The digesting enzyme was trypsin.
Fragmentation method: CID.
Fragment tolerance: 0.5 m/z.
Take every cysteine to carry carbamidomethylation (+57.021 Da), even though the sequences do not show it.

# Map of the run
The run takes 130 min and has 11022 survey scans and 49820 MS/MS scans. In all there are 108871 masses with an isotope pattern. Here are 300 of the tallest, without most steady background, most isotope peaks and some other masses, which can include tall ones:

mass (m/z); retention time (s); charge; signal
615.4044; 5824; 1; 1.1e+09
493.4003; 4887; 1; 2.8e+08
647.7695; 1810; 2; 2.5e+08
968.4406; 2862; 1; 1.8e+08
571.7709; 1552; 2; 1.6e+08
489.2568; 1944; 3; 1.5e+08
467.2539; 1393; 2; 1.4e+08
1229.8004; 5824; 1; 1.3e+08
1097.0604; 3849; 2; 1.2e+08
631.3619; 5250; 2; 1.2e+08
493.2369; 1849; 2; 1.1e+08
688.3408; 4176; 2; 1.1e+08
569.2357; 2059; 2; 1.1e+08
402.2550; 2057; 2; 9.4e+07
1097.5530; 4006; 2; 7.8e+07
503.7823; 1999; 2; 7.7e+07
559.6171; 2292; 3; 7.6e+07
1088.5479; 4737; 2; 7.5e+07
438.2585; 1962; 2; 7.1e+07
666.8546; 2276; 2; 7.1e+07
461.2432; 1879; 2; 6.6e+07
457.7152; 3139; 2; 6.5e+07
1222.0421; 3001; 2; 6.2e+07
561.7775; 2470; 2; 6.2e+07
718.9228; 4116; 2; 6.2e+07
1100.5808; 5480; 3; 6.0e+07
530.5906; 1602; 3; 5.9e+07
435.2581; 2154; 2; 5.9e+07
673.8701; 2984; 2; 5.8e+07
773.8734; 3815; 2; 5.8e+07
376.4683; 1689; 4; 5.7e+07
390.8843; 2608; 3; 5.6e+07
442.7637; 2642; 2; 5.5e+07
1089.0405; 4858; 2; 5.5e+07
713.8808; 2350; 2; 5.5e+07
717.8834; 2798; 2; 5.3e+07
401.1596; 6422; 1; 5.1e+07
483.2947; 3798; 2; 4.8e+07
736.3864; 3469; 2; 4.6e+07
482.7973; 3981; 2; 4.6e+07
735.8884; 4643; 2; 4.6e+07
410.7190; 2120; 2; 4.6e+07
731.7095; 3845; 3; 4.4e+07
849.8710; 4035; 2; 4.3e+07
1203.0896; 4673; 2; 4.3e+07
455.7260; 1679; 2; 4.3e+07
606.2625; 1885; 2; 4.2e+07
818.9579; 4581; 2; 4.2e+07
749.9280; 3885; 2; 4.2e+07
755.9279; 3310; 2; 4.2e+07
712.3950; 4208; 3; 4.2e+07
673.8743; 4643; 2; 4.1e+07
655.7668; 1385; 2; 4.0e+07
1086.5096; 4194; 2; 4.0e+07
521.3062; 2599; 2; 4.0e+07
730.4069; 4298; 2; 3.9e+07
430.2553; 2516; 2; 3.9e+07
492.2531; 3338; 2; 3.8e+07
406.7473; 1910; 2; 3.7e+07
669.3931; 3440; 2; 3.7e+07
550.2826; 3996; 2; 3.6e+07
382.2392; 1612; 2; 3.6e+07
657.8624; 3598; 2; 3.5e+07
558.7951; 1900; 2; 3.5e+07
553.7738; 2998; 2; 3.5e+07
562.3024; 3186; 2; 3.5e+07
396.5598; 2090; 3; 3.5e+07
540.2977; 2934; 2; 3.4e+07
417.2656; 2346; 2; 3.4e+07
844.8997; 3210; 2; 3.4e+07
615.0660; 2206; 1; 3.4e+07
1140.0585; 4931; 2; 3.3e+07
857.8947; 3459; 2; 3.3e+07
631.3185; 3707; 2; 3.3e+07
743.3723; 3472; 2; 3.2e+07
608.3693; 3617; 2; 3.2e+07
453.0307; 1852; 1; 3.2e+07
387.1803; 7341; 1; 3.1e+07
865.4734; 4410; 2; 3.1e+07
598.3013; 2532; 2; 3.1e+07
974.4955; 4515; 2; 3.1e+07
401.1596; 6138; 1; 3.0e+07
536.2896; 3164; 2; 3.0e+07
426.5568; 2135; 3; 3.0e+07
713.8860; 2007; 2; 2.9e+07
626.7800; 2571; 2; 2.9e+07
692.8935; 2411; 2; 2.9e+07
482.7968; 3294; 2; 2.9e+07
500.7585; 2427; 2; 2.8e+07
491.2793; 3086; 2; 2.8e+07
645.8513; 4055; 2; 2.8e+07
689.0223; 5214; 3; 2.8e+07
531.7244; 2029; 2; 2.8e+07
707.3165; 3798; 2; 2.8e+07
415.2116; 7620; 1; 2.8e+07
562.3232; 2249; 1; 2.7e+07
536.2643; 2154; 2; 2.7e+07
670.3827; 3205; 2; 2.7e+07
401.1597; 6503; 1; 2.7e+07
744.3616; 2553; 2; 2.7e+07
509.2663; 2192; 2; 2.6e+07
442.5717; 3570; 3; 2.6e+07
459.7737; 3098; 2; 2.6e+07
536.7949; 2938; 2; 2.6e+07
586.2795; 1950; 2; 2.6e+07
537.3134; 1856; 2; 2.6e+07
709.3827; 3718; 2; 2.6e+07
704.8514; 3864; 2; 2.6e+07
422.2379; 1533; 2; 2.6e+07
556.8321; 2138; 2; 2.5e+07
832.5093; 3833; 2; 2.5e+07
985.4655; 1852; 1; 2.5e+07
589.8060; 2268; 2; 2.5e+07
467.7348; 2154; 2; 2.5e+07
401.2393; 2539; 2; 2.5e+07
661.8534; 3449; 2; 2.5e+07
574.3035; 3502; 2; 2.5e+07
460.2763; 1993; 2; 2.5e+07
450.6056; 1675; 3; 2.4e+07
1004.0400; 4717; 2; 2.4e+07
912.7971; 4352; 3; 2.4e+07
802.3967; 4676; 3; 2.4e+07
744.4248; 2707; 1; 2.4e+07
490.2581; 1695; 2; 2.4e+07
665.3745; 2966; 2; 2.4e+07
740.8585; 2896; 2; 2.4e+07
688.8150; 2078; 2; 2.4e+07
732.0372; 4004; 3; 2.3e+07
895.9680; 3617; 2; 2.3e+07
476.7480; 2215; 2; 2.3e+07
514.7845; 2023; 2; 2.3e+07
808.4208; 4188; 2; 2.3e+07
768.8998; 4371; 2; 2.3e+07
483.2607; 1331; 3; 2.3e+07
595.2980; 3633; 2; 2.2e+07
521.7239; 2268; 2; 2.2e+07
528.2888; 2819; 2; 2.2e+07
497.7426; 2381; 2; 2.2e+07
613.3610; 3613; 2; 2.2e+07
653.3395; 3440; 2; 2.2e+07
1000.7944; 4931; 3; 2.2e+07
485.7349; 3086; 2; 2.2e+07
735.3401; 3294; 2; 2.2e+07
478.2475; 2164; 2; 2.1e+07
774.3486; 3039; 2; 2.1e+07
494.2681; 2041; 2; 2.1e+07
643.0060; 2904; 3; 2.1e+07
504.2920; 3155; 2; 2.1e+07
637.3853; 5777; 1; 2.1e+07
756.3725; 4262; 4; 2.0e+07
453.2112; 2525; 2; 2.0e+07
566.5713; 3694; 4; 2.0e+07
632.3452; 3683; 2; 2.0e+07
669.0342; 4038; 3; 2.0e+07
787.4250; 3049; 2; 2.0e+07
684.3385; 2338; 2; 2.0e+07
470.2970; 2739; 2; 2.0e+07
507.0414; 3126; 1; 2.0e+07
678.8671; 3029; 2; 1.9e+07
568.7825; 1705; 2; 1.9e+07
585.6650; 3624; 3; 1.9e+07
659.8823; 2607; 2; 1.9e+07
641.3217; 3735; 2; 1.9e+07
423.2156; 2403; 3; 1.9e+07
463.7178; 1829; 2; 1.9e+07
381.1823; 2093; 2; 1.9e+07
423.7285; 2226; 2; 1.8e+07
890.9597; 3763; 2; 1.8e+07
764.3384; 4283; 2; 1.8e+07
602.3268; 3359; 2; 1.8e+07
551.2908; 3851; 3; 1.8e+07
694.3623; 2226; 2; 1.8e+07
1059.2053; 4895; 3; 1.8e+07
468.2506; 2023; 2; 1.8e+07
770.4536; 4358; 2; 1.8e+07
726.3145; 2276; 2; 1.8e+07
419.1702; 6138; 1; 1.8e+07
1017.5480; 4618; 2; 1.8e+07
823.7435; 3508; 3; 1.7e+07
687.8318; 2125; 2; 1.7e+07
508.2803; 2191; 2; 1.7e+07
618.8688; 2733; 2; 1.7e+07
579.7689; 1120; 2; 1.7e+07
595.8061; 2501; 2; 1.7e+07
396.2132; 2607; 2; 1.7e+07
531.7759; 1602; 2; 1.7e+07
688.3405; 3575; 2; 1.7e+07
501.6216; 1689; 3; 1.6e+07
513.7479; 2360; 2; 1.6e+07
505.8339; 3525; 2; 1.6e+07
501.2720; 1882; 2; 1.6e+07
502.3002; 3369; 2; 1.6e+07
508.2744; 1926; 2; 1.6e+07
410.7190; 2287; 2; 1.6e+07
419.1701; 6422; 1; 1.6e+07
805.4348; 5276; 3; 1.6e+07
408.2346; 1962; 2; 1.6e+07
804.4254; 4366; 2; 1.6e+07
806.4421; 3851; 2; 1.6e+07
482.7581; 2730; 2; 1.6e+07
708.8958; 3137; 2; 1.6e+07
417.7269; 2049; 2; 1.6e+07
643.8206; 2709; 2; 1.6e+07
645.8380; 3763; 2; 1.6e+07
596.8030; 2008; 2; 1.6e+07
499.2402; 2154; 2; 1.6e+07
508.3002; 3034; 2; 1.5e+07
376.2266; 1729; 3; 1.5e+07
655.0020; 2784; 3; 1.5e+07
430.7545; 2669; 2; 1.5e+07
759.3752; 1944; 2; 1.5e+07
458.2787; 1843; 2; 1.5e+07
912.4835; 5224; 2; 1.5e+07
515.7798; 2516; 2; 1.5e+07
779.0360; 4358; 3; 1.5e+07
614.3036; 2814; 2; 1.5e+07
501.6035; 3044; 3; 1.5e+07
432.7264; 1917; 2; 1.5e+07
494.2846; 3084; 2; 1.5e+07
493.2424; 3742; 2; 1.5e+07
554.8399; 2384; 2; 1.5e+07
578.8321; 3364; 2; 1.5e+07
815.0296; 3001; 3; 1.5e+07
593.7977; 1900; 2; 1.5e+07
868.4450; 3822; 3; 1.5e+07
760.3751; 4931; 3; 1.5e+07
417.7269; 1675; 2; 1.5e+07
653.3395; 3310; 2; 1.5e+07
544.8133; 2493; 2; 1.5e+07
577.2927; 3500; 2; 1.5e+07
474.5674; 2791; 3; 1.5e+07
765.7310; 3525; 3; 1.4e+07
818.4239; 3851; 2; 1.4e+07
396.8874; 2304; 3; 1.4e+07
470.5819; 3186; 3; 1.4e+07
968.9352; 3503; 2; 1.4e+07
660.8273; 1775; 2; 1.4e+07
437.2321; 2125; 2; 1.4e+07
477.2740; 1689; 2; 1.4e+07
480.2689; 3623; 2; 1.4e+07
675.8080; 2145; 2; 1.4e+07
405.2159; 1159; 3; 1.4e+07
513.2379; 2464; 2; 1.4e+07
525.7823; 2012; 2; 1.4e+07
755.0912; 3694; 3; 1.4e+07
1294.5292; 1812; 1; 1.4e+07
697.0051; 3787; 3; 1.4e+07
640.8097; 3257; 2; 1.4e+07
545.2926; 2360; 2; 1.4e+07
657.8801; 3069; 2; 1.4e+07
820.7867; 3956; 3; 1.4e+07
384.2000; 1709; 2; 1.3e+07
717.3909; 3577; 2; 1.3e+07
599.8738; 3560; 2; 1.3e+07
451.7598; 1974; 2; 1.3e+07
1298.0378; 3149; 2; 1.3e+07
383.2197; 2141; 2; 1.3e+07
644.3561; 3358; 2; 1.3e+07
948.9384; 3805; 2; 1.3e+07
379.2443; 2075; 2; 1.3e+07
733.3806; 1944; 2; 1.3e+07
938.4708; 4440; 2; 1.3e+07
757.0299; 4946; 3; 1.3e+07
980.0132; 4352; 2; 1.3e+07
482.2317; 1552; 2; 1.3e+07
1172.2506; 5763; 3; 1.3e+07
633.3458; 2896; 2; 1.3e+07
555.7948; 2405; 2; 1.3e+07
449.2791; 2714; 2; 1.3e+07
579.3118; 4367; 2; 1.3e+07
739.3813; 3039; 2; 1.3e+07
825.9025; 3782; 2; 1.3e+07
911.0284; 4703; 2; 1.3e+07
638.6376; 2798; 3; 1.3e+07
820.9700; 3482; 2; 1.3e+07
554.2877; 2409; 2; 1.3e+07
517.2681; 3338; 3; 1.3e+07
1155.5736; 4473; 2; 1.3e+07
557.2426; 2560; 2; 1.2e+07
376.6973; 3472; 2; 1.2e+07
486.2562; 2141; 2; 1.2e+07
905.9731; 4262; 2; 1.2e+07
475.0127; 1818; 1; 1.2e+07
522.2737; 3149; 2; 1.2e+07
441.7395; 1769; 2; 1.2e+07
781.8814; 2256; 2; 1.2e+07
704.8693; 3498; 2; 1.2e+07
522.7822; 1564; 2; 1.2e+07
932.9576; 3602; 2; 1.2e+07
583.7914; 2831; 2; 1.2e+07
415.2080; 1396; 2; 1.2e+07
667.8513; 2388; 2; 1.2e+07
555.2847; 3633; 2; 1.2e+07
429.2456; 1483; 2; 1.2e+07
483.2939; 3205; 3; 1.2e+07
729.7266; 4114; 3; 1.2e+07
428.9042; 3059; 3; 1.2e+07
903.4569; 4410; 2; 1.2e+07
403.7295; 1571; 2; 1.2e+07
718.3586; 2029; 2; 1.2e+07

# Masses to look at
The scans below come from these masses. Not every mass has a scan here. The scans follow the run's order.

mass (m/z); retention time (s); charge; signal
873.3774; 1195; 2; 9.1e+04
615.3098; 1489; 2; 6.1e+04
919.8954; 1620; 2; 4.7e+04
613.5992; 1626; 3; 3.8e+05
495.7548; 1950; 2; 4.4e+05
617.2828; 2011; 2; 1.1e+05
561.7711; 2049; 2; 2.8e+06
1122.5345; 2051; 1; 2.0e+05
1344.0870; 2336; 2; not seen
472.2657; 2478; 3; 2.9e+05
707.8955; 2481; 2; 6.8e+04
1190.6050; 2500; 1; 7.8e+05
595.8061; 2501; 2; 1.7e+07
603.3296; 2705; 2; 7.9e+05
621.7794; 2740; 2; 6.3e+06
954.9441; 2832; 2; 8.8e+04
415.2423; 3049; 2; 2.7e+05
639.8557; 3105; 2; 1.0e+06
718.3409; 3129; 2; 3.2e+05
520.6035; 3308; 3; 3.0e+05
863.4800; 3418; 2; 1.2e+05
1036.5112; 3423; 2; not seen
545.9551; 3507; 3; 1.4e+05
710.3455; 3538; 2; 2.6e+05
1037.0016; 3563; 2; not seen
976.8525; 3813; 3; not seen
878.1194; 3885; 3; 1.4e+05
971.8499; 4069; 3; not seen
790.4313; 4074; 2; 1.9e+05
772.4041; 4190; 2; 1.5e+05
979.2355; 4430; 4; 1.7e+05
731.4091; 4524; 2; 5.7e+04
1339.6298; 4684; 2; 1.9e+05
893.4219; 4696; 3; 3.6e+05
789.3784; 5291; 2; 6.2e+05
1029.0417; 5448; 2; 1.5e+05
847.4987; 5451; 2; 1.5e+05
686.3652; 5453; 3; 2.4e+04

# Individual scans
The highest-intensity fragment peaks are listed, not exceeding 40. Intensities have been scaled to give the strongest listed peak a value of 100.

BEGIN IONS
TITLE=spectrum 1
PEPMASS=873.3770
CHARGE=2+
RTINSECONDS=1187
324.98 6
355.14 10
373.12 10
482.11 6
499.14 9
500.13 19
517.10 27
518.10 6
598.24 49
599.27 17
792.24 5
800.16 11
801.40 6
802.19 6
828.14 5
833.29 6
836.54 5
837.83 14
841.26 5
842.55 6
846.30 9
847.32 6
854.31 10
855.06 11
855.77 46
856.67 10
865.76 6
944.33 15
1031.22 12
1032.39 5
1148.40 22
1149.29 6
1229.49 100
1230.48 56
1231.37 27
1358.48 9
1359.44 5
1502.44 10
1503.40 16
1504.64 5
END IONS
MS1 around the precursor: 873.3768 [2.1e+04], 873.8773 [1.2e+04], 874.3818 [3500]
Call: SGNEEPTSGSSDPQEPK
Conf.: 99%
Ions assigned:
1229.49 y12
1230.48 y12 iso1
598.24 y5
517.10 b5
1148.40 b12
500.13 b5-NH3
599.27 y5 iso1
944.33 y9
1031.22 y10
800.16 y7
1502.44 b15
355.14 y3-H2O
373.12 y3
1358.48 y13
499.14 b5-H2O
1149.29 b12 iso1
518.10 b5 iso1
802.19 b8
841.26 b9-H2O
1032.39 y10 iso1
1359.44 y13 iso1
792.24 y15-H2O++

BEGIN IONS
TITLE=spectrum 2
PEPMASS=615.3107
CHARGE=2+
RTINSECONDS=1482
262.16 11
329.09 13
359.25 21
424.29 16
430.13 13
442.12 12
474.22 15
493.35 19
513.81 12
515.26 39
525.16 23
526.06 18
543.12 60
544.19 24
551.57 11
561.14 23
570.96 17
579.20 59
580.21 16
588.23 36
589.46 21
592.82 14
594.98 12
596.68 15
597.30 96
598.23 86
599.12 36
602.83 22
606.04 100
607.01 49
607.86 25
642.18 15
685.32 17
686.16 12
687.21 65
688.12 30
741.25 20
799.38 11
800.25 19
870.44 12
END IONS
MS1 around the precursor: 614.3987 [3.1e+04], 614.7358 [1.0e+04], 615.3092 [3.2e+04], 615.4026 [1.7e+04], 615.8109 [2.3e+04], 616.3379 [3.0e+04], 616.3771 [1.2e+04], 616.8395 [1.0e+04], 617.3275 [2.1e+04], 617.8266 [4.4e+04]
Call: AEQTLVNDPSR
Conf.: 99%
Ions assigned:
606.04 parent-H2O++
687.21 y6
543.12 b5
515.26 y9++
588.23 y5
688.12 y6 iso1
544.19 b5 iso1
525.16 b5-H2O
359.25 y3
800.25 y7
474.22 y4
642.18 b6
329.09 b3
430.13 b4
262.16 y2

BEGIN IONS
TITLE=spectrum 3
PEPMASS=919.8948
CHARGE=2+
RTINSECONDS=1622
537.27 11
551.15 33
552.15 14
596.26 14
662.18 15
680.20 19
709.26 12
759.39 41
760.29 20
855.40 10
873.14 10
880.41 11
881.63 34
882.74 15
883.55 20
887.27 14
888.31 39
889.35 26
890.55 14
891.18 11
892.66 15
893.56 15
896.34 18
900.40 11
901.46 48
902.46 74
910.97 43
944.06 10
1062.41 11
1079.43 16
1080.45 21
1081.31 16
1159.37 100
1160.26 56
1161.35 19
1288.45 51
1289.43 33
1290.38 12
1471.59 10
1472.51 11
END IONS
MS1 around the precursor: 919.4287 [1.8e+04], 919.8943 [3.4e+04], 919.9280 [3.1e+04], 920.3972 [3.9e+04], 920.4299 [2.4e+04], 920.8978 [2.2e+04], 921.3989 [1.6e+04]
Call: KSGYDEPSSEYGSGYGR
Conf.: 90%
Ions assigned:
1159.37 y11
1160.26 y11 iso1
1288.45 y12
910.97 parent-H2O++
759.39 y7
888.31 y8
551.15 b5
1289.43 y12 iso1
889.35 y8 iso1
1080.45 b10
680.20 b6
1081.31 b10 iso1
662.18 b6-H2O
552.15 b5 iso1
596.26 y6
1062.41 y10

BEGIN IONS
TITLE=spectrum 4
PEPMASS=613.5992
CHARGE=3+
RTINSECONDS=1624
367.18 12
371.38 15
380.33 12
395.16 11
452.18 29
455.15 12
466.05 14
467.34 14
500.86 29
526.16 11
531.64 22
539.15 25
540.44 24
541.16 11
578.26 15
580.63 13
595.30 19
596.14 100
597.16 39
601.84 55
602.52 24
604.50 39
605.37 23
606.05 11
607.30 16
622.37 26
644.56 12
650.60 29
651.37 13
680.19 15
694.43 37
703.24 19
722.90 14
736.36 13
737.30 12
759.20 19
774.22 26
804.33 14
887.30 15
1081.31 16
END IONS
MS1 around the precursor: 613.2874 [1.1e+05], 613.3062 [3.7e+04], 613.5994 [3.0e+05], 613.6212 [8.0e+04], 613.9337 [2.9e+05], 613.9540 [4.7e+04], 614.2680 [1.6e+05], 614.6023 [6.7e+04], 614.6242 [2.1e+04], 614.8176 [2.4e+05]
Call: KSGYDEPSSEYGSGYGR
Conf.: 99%
Ions assigned:
596.14 y6
597.16 y6 iso1
694.43 b13++
452.18 y4
650.60 b12++
622.37 b11++
539.15 y5
531.64 y10++ or b10-H2O++
759.20 y7 or b7-H2O
680.19 b6
804.33 b15++
722.90 b14++
467.34 b9-H2O++
580.63 y11++
380.33 y7++ or b7-H2O++
644.56 y12++
395.16 y3
541.16 b10++

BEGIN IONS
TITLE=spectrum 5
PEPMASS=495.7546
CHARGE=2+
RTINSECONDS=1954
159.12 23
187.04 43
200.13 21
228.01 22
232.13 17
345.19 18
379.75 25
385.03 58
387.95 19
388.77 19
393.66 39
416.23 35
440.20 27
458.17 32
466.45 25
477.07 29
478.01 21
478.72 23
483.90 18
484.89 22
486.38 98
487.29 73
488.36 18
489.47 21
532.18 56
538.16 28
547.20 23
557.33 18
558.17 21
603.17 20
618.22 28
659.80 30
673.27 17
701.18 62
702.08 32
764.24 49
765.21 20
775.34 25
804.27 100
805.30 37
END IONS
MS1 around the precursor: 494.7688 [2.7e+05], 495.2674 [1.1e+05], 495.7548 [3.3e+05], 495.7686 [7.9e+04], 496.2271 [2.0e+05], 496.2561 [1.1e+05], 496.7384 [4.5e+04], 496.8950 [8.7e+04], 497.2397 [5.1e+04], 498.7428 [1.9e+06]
Call: SVGEAMALGR
Conf.: 90%
Ions assigned:
804.27 y8
486.38 parent-H2O++
187.04 b2
805.30 y8 iso1
416.23 y4
618.22 y6
159.12 a2
547.20 y5
345.19 y3
232.13 y2

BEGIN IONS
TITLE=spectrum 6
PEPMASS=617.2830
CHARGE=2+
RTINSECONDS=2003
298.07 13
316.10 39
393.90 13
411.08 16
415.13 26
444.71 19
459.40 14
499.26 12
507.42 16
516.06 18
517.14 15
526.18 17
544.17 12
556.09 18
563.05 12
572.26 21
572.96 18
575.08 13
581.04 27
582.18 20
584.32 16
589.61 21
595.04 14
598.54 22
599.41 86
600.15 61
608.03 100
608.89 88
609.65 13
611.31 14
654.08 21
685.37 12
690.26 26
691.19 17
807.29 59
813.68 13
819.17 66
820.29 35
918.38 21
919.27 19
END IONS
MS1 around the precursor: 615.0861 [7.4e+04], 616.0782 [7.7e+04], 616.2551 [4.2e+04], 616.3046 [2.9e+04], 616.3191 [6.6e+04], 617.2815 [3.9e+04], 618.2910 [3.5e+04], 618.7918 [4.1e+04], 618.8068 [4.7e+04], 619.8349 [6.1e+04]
Call: N(deam)SLVEDDEVGR
Conf.: 98%
Ions assigned:
608.03 parent-H2O++
819.17 y7
316.10 b3
820.29 y7 iso1
690.26 y6
415.13 b4
918.38 y8
526.18 b5-H2O
298.07 b3-H2O
544.17 b5

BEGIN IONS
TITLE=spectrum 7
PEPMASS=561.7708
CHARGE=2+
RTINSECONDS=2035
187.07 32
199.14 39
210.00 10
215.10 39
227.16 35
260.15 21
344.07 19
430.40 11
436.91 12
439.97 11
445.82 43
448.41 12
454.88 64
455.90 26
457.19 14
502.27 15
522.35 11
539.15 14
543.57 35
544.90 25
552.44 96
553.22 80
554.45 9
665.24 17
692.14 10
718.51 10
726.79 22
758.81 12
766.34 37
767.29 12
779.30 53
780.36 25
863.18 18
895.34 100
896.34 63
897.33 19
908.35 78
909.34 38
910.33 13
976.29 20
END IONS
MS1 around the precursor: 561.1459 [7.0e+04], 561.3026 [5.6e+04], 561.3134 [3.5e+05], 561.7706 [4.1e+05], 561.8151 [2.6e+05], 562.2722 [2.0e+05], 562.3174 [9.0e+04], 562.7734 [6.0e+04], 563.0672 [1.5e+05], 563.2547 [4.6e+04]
Call: DVESDM(ox)GILK
Conf.: 99%
Ions assigned:
552.44 parent-H2O++
908.35 y8
454.88 y8++
779.30 y7
215.10 b2
909.34 y8 iso1
187.07 a2
780.36 y7 iso1
260.15 y2
976.29 b9
344.07 b3
863.18 b8
430.40 y4

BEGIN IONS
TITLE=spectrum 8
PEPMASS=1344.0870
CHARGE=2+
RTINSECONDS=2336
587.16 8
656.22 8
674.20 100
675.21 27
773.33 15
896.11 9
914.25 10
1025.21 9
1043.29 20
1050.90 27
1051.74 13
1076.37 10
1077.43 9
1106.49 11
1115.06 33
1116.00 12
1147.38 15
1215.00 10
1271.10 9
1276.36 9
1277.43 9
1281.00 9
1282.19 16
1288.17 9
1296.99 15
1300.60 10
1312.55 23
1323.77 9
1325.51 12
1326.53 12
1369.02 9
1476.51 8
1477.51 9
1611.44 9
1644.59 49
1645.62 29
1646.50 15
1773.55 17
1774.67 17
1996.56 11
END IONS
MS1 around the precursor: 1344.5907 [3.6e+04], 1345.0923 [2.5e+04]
Call: EEAEQPTEEPAAEEASSEVPAEKTE
Conf.: 99%
Ions assigned:
674.20 y6
1644.59 y16
1115.06 y21++
1645.62 y16 iso1
1050.90 y20++
675.21 y6 iso1
1043.29 b9
1774.67 y17 iso1
1773.55 y17
773.33 y7
1147.38 y11
1076.37 y10
914.25 b8
1215.00 y23++
1025.21 b9-H2O
1477.51 y14 iso1
1276.36 y12
1277.43 y12 iso1
1611.44 b15
896.11 b8-H2O
1077.43 y10 iso1
656.22 y6-H2O or a6
1476.51 y14
587.16 b5

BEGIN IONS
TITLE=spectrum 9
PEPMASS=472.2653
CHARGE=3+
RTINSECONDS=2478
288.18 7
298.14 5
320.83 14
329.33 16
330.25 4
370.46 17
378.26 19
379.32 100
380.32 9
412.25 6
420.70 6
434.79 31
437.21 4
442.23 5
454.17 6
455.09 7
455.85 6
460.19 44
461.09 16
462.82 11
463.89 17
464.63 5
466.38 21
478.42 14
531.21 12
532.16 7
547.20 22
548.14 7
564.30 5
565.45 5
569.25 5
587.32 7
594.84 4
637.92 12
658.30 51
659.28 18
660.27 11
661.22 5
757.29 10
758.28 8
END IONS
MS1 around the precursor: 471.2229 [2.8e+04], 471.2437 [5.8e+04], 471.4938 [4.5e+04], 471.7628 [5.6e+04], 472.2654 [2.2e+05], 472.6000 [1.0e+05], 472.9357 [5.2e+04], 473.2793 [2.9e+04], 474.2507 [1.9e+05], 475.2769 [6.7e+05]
Call: RVIMSAPLSGDLR
Conf.: 99%
Ions assigned:
379.32 y7++
658.30 b6
460.19 y4
434.79 b8++
547.20 y5
466.38 parent-H2O+++
378.26 b7++
659.28 b6 iso1
461.09 y4 iso1
478.42 b9++
320.83 b6-H2O++
757.29 y7
587.32 b5
288.18 y2
548.14 y5 iso1
442.23 y4-H2O
569.25 b5-H2O
564.30 b11++

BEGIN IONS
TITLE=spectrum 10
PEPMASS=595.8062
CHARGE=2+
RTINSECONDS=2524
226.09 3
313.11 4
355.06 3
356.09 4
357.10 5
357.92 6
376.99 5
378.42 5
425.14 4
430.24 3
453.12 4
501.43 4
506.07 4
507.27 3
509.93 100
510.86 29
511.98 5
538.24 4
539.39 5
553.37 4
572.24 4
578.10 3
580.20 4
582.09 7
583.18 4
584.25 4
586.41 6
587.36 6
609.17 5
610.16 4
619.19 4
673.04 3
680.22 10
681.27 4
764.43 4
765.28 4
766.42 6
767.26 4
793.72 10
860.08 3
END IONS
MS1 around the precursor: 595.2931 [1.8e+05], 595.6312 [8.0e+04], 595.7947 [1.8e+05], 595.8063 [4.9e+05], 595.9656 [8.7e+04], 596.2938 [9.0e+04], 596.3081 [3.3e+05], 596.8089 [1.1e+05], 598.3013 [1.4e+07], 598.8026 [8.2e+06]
Call: GDPQIAALYDK
Conf.: 99%
Ions assigned:
509.93 y9++
793.72 y7
680.22 y6
582.09 b6
766.42 b8
609.17 y5
425.14 y3
681.27 y6 iso1
538.24 y4
767.26 b8 iso1

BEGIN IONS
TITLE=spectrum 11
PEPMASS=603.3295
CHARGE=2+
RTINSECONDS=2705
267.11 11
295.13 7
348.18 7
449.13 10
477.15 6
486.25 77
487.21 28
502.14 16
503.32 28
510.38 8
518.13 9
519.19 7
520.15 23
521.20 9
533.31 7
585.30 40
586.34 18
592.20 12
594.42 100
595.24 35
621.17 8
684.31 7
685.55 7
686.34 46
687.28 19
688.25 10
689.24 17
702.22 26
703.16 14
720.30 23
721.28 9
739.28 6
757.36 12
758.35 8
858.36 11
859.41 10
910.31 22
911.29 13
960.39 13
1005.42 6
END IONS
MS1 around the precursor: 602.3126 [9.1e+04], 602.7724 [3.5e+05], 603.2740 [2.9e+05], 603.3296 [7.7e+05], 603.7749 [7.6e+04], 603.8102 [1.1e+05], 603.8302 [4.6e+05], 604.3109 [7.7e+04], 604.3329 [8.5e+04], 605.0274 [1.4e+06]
Call: AEFTATVPLTR
Conf.: 99%
Ions assigned:
594.42 parent-H2O++
486.25 y4
686.34 y6
585.30 y5
503.32 y9++
487.21 y4 iso1
702.22 b7-H2O
520.15 b5
720.30 b7
687.28 y6 iso1
586.34 y5 iso1
502.14 b5-H2O
703.16 b7-H2O iso1
757.36 y7
858.36 y8
449.13 b4
721.28 b7 iso1
521.20 b5 iso1
621.17 b6
758.35 y7 iso1
348.18 b3
739.28 y7-H2O
1005.42 y9

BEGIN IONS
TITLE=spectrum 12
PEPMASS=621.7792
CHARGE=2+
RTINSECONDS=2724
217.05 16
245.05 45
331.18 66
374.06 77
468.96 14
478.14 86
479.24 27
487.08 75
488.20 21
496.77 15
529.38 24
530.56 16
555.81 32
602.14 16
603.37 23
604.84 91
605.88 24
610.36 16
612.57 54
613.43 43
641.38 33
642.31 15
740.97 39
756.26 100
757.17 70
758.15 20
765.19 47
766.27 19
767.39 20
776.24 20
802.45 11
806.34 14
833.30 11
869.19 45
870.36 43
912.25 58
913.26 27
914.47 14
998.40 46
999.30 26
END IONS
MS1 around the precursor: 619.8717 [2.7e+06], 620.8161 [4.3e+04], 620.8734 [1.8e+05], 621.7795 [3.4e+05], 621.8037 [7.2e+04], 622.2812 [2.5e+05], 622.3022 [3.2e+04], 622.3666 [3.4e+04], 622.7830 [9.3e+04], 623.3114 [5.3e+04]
Call: DEEIDYFPSK
Conf.: 99%
Ions assigned:
756.26 y6
478.14 y4
374.06 b3
487.08 b4
331.18 y3
912.25 b7
612.57 parent-H2O++
765.19 b6
998.40 y8
245.05 b2
869.19 y7
641.38 y5
913.26 b7 iso1
479.24 y4 iso1
999.30 y8 iso1
488.20 b4 iso1
766.27 b6 iso1
217.05 a2 or y2-NH3
602.14 b5
642.31 y5 iso1
468.96 b4-H2O

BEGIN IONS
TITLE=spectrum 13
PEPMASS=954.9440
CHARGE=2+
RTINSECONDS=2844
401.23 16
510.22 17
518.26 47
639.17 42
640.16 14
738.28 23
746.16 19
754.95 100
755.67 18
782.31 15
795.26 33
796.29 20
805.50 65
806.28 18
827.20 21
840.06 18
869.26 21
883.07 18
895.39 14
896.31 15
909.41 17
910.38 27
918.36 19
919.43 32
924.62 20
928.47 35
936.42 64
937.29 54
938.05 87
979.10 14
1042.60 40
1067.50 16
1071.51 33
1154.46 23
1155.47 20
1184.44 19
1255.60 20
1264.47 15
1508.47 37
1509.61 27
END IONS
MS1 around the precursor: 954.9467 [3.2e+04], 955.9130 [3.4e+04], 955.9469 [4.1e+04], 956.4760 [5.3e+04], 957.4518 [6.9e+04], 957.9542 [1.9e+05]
Call: VAETPQESAEEVETYAR
Conf.: 99%
Ions assigned:
754.95 y13++
805.50 y14++
639.17 y5
1042.60 b10
1508.47 y13
1509.61 y13 iso1
1154.46 y10
738.28 y6 or b7-NH3
1155.47 y10 iso1
510.22 y4
401.23 b4
1067.50 y9
896.31 b9-NH3 or y16-H2O++
895.39 b9-H2O
640.16 y5 iso1

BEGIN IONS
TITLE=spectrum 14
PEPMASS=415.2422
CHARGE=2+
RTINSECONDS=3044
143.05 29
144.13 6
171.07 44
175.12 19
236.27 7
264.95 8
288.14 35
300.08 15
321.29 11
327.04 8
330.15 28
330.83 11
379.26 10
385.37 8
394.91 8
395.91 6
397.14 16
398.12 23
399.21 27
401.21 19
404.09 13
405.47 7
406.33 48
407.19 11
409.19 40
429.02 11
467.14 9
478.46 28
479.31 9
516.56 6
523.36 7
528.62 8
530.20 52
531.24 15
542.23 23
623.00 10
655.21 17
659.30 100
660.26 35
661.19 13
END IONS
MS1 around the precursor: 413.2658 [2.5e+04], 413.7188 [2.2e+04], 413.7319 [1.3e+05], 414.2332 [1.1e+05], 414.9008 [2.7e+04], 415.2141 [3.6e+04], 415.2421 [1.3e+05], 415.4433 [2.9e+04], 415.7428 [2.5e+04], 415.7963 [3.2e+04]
Call: GLEELLR
Conf.: 80%
Ions assigned:
659.30 y5
530.20 y4
406.33 parent-H2O++
171.07 b2
288.14 y2
660.26 y5 iso1
143.05 a2
330.15 y5++
542.23 b5
401.21 y3
175.12 y1
655.21 b6
300.08 b3
531.24 y4 iso1
429.02 b4

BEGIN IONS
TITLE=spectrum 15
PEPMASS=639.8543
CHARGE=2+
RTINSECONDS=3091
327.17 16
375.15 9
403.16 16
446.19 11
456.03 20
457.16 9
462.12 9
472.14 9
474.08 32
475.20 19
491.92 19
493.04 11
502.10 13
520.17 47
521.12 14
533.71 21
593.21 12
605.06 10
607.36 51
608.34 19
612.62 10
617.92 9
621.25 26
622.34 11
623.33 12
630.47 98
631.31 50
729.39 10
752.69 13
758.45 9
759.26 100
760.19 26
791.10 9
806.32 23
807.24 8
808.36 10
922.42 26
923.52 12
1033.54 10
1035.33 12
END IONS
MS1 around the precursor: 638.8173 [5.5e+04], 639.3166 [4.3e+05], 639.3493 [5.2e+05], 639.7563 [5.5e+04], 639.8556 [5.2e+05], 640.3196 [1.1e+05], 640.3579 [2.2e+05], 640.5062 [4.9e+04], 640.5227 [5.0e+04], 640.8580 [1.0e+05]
Call: SGVLYPSISSIR
Conf.: 60%
Ions assigned:
759.26 y7
630.47 parent-H2O++
520.17 b5
922.42 y8
760.19 y7 iso1
521.12 b5 iso1
502.10 b5-H2O
923.52 y8 iso1
1035.33 y9
375.15 y3
462.12 y4

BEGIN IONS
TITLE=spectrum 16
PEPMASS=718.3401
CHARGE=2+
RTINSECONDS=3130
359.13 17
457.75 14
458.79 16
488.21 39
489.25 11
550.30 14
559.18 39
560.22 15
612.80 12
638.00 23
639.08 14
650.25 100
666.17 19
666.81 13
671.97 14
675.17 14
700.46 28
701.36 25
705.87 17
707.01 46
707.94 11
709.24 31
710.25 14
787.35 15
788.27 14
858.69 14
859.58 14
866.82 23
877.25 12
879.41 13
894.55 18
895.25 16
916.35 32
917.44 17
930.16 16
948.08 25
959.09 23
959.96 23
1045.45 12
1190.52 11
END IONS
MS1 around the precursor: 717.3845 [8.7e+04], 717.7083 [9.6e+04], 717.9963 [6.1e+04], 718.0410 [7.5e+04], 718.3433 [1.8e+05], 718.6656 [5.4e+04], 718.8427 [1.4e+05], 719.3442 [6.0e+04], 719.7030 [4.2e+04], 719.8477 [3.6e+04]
Call: ASMTEEDLAELAR
Conf.: 90%
Ions assigned:
488.21 y4
559.18 y5
916.35 y8
709.24 parent-H2O++
917.44 y8 iso1
359.13 y3
458.79 y8++
787.35 y7
560.22 y5 iso1
1045.45 y9
877.25 b8
489.25 y4 iso1
1190.52 b11

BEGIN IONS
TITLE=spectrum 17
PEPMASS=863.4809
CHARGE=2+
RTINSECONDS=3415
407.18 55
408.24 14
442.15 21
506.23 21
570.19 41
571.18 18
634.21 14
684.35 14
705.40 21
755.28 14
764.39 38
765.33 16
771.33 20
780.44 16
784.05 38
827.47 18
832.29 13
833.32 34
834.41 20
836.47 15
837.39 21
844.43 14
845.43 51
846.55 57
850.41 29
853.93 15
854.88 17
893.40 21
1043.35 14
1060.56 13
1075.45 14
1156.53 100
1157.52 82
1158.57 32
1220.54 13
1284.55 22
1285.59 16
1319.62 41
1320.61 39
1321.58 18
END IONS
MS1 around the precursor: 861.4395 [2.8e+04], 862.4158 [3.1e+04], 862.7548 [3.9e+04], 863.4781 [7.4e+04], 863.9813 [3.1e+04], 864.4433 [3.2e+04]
Call: AADLAQPLIQAQVPYK
Conf.: 99%
Ions assigned:
1156.53 y10
1157.52 y10 iso1
407.18 y3
1319.62 b13
570.19 b6
1320.61 b13 iso1
833.32 y7
1284.55 y11
506.23 y4
705.40 y6
442.15 b5
893.40 b9
834.41 y7 iso1
571.18 b6 iso1
1285.59 y11 iso1
780.44 b8
634.21 y5
408.24 y3 iso1
1075.45 b11-NH3
1220.54 b12

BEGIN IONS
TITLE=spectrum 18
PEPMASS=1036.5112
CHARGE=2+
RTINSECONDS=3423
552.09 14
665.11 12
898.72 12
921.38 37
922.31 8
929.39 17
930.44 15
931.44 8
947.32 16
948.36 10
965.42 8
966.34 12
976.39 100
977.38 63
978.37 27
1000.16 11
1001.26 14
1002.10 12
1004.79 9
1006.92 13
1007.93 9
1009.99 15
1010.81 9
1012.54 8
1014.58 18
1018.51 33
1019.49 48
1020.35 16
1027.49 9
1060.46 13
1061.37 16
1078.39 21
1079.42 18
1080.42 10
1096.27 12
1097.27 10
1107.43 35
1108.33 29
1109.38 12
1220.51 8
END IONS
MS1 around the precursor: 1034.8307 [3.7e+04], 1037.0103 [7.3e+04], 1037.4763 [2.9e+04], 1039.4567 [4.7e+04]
Call: TLTTYNGTLMPQTEQAFR
Conf.: 60%
Ions assigned:
976.39 y8
977.38 y8 iso1
1107.43 y9
1108.33 y9 iso1
1078.39 b10-H2O
929.39 y16++
947.32 b9-H2O
552.09 a5
1096.27 b10
1097.27 b10 iso1
1027.49 parent-H2O++
965.42 b9
1220.51 y10

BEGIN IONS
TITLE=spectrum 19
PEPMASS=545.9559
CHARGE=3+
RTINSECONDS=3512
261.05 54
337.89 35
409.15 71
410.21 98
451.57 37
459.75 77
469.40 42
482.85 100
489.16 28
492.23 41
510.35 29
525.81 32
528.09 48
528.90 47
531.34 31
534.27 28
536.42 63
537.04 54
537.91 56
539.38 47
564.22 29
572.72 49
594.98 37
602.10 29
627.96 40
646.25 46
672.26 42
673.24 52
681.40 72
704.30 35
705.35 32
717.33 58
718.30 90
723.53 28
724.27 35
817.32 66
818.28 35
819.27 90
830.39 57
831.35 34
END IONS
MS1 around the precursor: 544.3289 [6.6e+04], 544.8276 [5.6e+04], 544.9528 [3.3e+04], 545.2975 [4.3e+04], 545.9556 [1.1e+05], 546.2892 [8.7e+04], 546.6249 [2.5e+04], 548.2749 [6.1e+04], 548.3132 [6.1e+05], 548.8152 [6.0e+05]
Call: HIQIPEVFYYAQK
Conf.: 99%
Ions assigned:
482.85 b8++
410.21 y6++
819.27 y6
718.30 b6
459.75 y7++
681.40 b11++
409.15 b7++
817.32 b7
572.72 y9++
646.25 b10++
672.26 y5
492.23 b4
818.28 b7 iso1

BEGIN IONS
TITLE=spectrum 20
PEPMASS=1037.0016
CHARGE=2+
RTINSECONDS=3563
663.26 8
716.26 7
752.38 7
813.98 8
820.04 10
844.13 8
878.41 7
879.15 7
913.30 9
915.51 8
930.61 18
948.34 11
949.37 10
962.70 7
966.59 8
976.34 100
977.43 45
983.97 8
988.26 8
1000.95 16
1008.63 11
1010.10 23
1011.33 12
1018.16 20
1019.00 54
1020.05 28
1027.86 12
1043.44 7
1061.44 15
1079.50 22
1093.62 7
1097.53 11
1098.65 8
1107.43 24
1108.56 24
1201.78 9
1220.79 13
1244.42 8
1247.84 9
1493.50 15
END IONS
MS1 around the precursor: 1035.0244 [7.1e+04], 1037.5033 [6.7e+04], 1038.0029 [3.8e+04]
Call: TLTTYN(deam)GTLMPQTEQAFR
Conf.: 85%
Ions assigned:
976.34 y8
977.43 y8 iso1
1107.43 y9
1079.50 b10-H2O
1493.50 y13
1027.86 parent-H2O++
948.34 b9-H2O
1097.53 b10
820.04 y14-H2O++
1098.65 b10 iso1
966.59 b9
752.38 b7

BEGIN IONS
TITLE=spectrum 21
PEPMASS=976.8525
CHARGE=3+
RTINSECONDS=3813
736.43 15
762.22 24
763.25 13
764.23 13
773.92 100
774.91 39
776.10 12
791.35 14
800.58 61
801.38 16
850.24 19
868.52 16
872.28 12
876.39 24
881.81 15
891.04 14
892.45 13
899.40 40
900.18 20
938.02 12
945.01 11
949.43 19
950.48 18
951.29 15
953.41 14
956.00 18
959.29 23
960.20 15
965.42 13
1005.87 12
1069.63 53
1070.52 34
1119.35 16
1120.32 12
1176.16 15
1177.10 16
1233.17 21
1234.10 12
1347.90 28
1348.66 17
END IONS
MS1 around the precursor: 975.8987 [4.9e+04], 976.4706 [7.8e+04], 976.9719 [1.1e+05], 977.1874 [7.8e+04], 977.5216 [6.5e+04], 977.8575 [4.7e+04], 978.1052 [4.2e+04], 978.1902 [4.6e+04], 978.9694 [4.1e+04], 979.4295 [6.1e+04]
Call: SM(ox)TQNNVGALVVVKPGEQTSIAGIITER
Conf.: 90%
Ions assigned:
800.58 y15++
1069.63 y21++
899.40 y17++
1347.90 y26++
1233.17 y24++
949.43 y18++
850.24 y16++
1119.35 y22++
736.43 y14++
1176.16 y23++
791.35 b7
1005.87 y19++

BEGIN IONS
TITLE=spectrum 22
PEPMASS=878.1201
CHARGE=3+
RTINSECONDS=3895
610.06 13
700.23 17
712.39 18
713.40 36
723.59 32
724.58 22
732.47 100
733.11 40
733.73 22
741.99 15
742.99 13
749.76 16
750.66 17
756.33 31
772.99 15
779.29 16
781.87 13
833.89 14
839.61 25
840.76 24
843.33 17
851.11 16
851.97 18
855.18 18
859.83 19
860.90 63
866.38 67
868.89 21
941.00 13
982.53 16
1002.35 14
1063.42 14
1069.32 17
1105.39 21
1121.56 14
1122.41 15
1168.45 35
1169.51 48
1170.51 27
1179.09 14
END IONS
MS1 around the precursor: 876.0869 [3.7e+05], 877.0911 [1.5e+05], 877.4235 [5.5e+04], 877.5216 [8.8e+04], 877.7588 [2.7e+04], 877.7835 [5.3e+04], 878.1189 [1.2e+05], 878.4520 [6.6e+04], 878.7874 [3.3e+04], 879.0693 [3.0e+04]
Call: VIEEVLKEEVPEGAQTTENLFEK picked at isotope +1
Conf.: 35%
Ions assigned:
732.47 y13++
1168.45 b10
1105.39 b20++
779.29 y6
982.53 b18-H2O++
1179.09 b21++
781.87 y14++

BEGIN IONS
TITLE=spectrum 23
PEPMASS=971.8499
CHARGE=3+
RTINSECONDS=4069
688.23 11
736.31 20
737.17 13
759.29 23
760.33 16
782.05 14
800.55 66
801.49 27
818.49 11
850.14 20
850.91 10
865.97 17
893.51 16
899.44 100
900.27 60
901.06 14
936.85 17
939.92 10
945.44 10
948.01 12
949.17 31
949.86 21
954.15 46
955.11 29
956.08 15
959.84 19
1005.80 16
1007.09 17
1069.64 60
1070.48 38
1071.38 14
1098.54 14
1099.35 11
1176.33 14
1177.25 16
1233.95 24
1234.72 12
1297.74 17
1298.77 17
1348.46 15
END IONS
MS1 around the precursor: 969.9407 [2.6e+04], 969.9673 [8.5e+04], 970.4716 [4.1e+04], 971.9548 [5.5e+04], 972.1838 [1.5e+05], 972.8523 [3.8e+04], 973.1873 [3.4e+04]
Relative to scan 21, this peptide measures about 15.01 Da lighter. The peaks in common include that scan's y14++, y15++, y16++, y18++, y19++, y21++ and y23++.
Call: SMTQN(deam)NVGALVVVKPGEQTSIAGIITER
Conf.: 55%
Close rivals: SMTQNN(deam)VGALVVVKPGEQTSIAGIITER [30%]; SMTQ(deam)NNVGALVVVKPGEQTSIAGIITER [10%]
Ions assigned (top candidate):
899.44 y17++ or y26+++
800.55 y15++
1069.64 y21++
949.17 y18++
1233.95 y24++
759.29 y7 or b7-NH3
850.14 y16++
736.31 y14++
1297.74 y25++ or b13-NH3
1005.80 y19++
1348.46 y26++
1098.54 b11-H2O
1176.33 y23++
688.23 y6 or y13++
1099.35 b11-H2O iso1

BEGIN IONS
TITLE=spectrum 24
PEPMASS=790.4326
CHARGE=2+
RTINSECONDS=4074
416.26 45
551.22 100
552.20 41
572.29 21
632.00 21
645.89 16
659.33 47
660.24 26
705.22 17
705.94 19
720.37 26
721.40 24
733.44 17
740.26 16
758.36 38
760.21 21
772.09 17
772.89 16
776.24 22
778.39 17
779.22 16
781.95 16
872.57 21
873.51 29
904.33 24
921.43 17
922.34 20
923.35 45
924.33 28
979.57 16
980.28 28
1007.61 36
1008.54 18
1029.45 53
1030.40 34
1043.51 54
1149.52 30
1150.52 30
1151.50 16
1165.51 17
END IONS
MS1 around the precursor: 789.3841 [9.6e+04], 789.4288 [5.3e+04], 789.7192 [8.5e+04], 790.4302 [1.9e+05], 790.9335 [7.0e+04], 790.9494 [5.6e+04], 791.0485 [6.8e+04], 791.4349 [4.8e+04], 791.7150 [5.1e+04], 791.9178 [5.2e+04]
Call: GLFLGGNYVSGVALGR
Conf.: 99%
Ions assigned:
659.33 y7 or b7
416.26 y4
758.36 y8
1149.52 y12
572.29 y6
632.00 y13++
921.43 y9 or b9

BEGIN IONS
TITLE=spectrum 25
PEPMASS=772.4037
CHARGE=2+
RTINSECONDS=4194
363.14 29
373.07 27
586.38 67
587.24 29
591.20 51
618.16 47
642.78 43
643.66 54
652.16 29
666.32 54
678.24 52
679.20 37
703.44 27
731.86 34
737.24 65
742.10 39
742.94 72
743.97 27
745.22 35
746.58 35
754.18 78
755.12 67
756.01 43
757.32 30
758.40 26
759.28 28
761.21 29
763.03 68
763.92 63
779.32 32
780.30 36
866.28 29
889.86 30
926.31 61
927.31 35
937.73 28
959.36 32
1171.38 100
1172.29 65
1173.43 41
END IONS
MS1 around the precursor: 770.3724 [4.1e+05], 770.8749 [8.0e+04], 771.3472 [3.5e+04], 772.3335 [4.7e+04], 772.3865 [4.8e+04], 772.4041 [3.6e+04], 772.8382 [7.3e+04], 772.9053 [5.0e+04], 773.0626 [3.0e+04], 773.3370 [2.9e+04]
Call: LVYELFTSDLTSR
Conf.: 99%
Ions assigned:
763.03 parent-H2O++
926.31 y8
666.32 y11++
678.24 y6
591.20 y5
618.16 b5
927.31 y8 iso1
779.32 y7
866.28 b7
761.21 y7-H2O
363.14 y3

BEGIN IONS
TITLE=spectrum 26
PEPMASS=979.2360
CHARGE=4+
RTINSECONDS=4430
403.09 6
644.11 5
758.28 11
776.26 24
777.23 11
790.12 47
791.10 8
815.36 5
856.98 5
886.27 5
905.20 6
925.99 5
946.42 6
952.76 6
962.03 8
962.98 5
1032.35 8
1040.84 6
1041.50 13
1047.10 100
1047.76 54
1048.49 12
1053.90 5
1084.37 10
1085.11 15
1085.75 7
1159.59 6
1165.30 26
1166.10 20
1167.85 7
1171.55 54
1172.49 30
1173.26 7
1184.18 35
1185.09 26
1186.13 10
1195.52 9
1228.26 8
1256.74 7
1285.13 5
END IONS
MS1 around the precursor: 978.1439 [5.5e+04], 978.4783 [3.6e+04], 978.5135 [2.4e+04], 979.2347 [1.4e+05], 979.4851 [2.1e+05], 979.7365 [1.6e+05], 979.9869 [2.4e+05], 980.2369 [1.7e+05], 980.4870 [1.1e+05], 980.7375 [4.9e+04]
Call: no confident match

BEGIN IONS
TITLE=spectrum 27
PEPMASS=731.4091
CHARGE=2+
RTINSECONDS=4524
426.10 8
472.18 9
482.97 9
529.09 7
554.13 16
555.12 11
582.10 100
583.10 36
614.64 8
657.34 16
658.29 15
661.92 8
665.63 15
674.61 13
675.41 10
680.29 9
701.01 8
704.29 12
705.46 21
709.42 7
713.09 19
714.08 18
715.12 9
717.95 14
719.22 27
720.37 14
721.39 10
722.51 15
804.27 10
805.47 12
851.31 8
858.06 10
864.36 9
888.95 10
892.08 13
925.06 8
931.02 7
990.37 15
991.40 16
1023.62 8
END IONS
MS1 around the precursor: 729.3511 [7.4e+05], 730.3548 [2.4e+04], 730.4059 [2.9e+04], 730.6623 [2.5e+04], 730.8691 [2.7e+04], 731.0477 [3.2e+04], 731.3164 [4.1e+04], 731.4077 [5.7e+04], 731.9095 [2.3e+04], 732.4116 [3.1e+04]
Call: VTGDVWFGAGVILK
Conf.: 90%
Ions assigned:
582.10 y6-H2O
583.10 y6-H2O iso1
657.34 y7
722.51 parent-H2O++
990.37 b10 or y9
805.47 b7
804.27 y8
472.18 b5 or y4
529.09 y5

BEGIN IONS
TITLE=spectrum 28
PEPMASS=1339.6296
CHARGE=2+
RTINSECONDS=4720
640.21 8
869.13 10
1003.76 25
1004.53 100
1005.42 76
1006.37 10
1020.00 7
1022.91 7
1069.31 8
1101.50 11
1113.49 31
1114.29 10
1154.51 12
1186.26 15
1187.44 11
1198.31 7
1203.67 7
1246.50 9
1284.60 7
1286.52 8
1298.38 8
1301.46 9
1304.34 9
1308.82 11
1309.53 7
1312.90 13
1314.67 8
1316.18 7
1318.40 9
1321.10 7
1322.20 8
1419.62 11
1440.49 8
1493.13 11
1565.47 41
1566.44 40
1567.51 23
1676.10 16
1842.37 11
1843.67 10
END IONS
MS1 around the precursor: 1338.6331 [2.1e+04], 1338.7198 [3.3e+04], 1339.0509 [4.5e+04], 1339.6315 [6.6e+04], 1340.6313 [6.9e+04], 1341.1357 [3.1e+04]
Call: WPLGWPVGGYPGPQGPYYCGVGADK
Conf.: 70%
Close rivals: WPIGWPVGGYPGPQGPYYCGVGADK [20%]
Ions assigned (top candidate):
1565.47 y15
1566.44 y15 iso1
1113.49 b10
1186.26 y11
1842.37 y18
1187.44 y11 iso1
869.13 y8
1246.50 y24++
640.21 b5
1020.00 y20++
1198.31 y23++

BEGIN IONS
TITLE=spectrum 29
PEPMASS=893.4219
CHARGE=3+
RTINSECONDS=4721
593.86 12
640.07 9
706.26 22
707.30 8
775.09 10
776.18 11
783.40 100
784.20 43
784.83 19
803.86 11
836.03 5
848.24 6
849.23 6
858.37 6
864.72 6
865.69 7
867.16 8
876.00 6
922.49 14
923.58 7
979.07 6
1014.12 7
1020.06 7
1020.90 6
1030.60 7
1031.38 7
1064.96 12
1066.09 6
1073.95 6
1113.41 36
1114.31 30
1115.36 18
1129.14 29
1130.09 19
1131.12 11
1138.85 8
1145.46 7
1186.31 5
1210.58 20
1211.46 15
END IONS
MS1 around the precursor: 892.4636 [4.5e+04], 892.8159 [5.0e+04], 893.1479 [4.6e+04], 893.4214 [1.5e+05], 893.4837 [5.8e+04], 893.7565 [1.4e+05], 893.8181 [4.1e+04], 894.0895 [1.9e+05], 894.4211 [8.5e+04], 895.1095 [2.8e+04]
Call: WPLGWPVGGYPGPQGPYYCGVGADK
Conf.: 70%
Close rivals: WPIGWPVGGYPGPQGPYYCGVGADK [20%]
Ions assigned (top candidate):
783.40 y15++
1113.41 b10
1114.31 b10 iso1
1129.14 y10
706.26 y7 or y13++
1210.58 b11
1130.09 y10 iso1
1211.46 b11 iso1
593.86 y11++
775.09 b15++ or y15-NH3++
640.07 b5
1020.06 y20++
864.72 y16++
1186.31 y11

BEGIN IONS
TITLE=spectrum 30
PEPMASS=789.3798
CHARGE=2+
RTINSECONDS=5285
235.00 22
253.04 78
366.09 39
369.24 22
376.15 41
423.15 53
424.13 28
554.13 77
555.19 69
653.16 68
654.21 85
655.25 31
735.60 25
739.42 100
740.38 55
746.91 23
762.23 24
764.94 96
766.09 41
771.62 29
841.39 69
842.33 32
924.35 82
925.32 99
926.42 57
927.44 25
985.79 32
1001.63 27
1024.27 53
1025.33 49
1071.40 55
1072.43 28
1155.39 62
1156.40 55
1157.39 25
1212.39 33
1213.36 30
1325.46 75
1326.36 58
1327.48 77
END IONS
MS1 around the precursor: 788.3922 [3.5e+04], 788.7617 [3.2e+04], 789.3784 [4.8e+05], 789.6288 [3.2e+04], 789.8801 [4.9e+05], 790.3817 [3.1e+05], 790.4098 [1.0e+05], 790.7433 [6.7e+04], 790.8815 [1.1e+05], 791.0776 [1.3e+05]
Call: FLDMFGDVVMGIPH
Conf.: 99%
Ions assigned:
925.32 b8
654.21 b5
924.35 y9
253.04 y2
554.13 y5
1325.46 b12
653.16 y6
1155.39 b10
1326.36 b12 iso1
926.42 b8 iso1
1071.40 y10
1156.40 b10 iso1
423.15 y4
1024.27 b9
376.15 b3
366.09 y3
1212.39 b11
655.25 b5 iso1
1213.36 b11 iso1
1072.43 y10 iso1
235.00 y2-H2O

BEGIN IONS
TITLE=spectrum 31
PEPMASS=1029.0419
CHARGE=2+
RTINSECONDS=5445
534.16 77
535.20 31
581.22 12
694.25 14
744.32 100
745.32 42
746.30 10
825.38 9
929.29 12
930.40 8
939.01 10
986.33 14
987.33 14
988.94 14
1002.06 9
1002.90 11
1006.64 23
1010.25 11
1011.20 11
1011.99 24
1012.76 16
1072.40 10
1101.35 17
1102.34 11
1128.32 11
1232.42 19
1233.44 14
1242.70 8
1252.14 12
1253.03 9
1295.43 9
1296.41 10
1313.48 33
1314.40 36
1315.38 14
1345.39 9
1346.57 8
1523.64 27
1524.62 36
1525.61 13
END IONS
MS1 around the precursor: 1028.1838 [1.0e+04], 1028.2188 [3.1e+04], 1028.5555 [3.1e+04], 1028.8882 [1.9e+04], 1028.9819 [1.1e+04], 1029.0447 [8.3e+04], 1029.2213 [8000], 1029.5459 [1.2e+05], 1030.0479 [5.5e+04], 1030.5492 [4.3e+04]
Call: ISLGDILLMDGGQPLPFDR
Conf.: 90%
Ions assigned:
744.32 y6
534.16 y4
745.32 y6 iso1
1313.48 b13
535.20 y4 iso1
1523.64 b15
1232.42 y11
1101.35 y10
694.25 b7-H2O
986.33 y9
1233.44 y11 iso1
581.22 b6-H2O
929.29 y8
1102.34 y10 iso1
1128.32 b11
1296.41 b13-NH3
825.38 b8
1345.39 y12
1295.43 b13-H2O
930.40 y8 iso1
1346.57 y12 iso1

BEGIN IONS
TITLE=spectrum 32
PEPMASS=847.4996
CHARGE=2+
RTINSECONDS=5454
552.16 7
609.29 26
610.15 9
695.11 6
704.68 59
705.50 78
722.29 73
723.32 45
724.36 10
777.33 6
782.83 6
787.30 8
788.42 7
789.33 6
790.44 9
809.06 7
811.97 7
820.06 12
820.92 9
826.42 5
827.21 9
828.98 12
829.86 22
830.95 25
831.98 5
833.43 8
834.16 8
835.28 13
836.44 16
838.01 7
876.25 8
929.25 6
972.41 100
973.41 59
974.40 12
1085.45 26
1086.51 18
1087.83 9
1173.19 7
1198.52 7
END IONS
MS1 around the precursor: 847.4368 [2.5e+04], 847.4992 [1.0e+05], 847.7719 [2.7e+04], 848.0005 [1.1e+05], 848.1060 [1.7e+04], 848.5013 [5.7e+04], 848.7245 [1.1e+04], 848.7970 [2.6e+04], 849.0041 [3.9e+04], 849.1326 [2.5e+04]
Call: DGLPLLIPSNPVALFK
Conf.: 90%
Ions assigned:
972.41 y9
722.29 b7
704.68 y13++
973.41 y9 iso1
723.32 b7 iso1
609.29 b6
1085.45 y10
1086.51 y10 iso1
610.15 b6 iso1

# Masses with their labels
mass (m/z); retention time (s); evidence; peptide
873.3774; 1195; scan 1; SGNEEPTSGSSDPQEPK
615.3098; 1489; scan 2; AEQTLVNDPSR
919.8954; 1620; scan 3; KSGYDEPSSEYGSGYGR
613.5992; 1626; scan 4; KSGYDEPSSEYGSGYGR
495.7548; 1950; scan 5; SVGEAMALGR
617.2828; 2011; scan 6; N(deam)SLVEDDEVGR
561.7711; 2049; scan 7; DVESDM(ox)GILK
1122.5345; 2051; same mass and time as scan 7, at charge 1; DVESDM(ox)GILK
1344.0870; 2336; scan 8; EEAEQPTEEPAAEEASSEVPAEKTE
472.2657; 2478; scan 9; RVIMSAPLSGDLR
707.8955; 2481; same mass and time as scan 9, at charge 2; RVIMSAPLSGDLR
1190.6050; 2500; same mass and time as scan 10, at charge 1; GDPQIAALYDK
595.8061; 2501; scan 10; GDPQIAALYDK
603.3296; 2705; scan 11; AEFTATVPLTR
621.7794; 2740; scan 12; DEEIDYFPSK
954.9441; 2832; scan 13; VAETPQESAEEVETYAR
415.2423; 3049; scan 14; GLEELLR (uncertain)
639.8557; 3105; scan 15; SGVLYPSISSIR (uncertain)
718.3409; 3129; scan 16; ASMTEEDLAELAR
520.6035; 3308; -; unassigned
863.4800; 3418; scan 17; AADLAQPLIQAQVPYK
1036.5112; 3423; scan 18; TLTTYNGTLMPQTEQAFR (uncertain)
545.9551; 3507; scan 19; HIQIPEVFYYAQK
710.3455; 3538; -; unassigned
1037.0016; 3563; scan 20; TLTTYN(deam)GTLMPQTEQAFR
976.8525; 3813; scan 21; SM(ox)TQNNVGALVVVKPGEQTSIAGIITER
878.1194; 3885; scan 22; VIEEVLKEEVPEGAQTTENLFEK picked at isotope +1 (only a guess)
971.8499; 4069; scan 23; SMTQN(deam)NVGALVVVKPGEQTSIAGIITER (site uncertain)
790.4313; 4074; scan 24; GLFLGGNYVSGVALGR
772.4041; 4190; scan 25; LVYELFTSDLTSR
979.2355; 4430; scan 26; unassigned
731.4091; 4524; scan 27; VTGDVWFGAGVILK
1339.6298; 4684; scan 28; WPLGWPVGGYPGPQGPYYCGVGADK (I or L uncertain)
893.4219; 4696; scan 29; WPLGWPVGGYPGPQGPYYCGVGADK (I or L uncertain)
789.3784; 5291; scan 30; FLDMFGDVVMGIPH
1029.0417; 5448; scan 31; ISLGDILLMDGGQPLPFDR
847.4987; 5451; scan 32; DGLPLLIPSNPVALFK
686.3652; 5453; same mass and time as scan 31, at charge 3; ISLGDILLMDGGQPLPFDR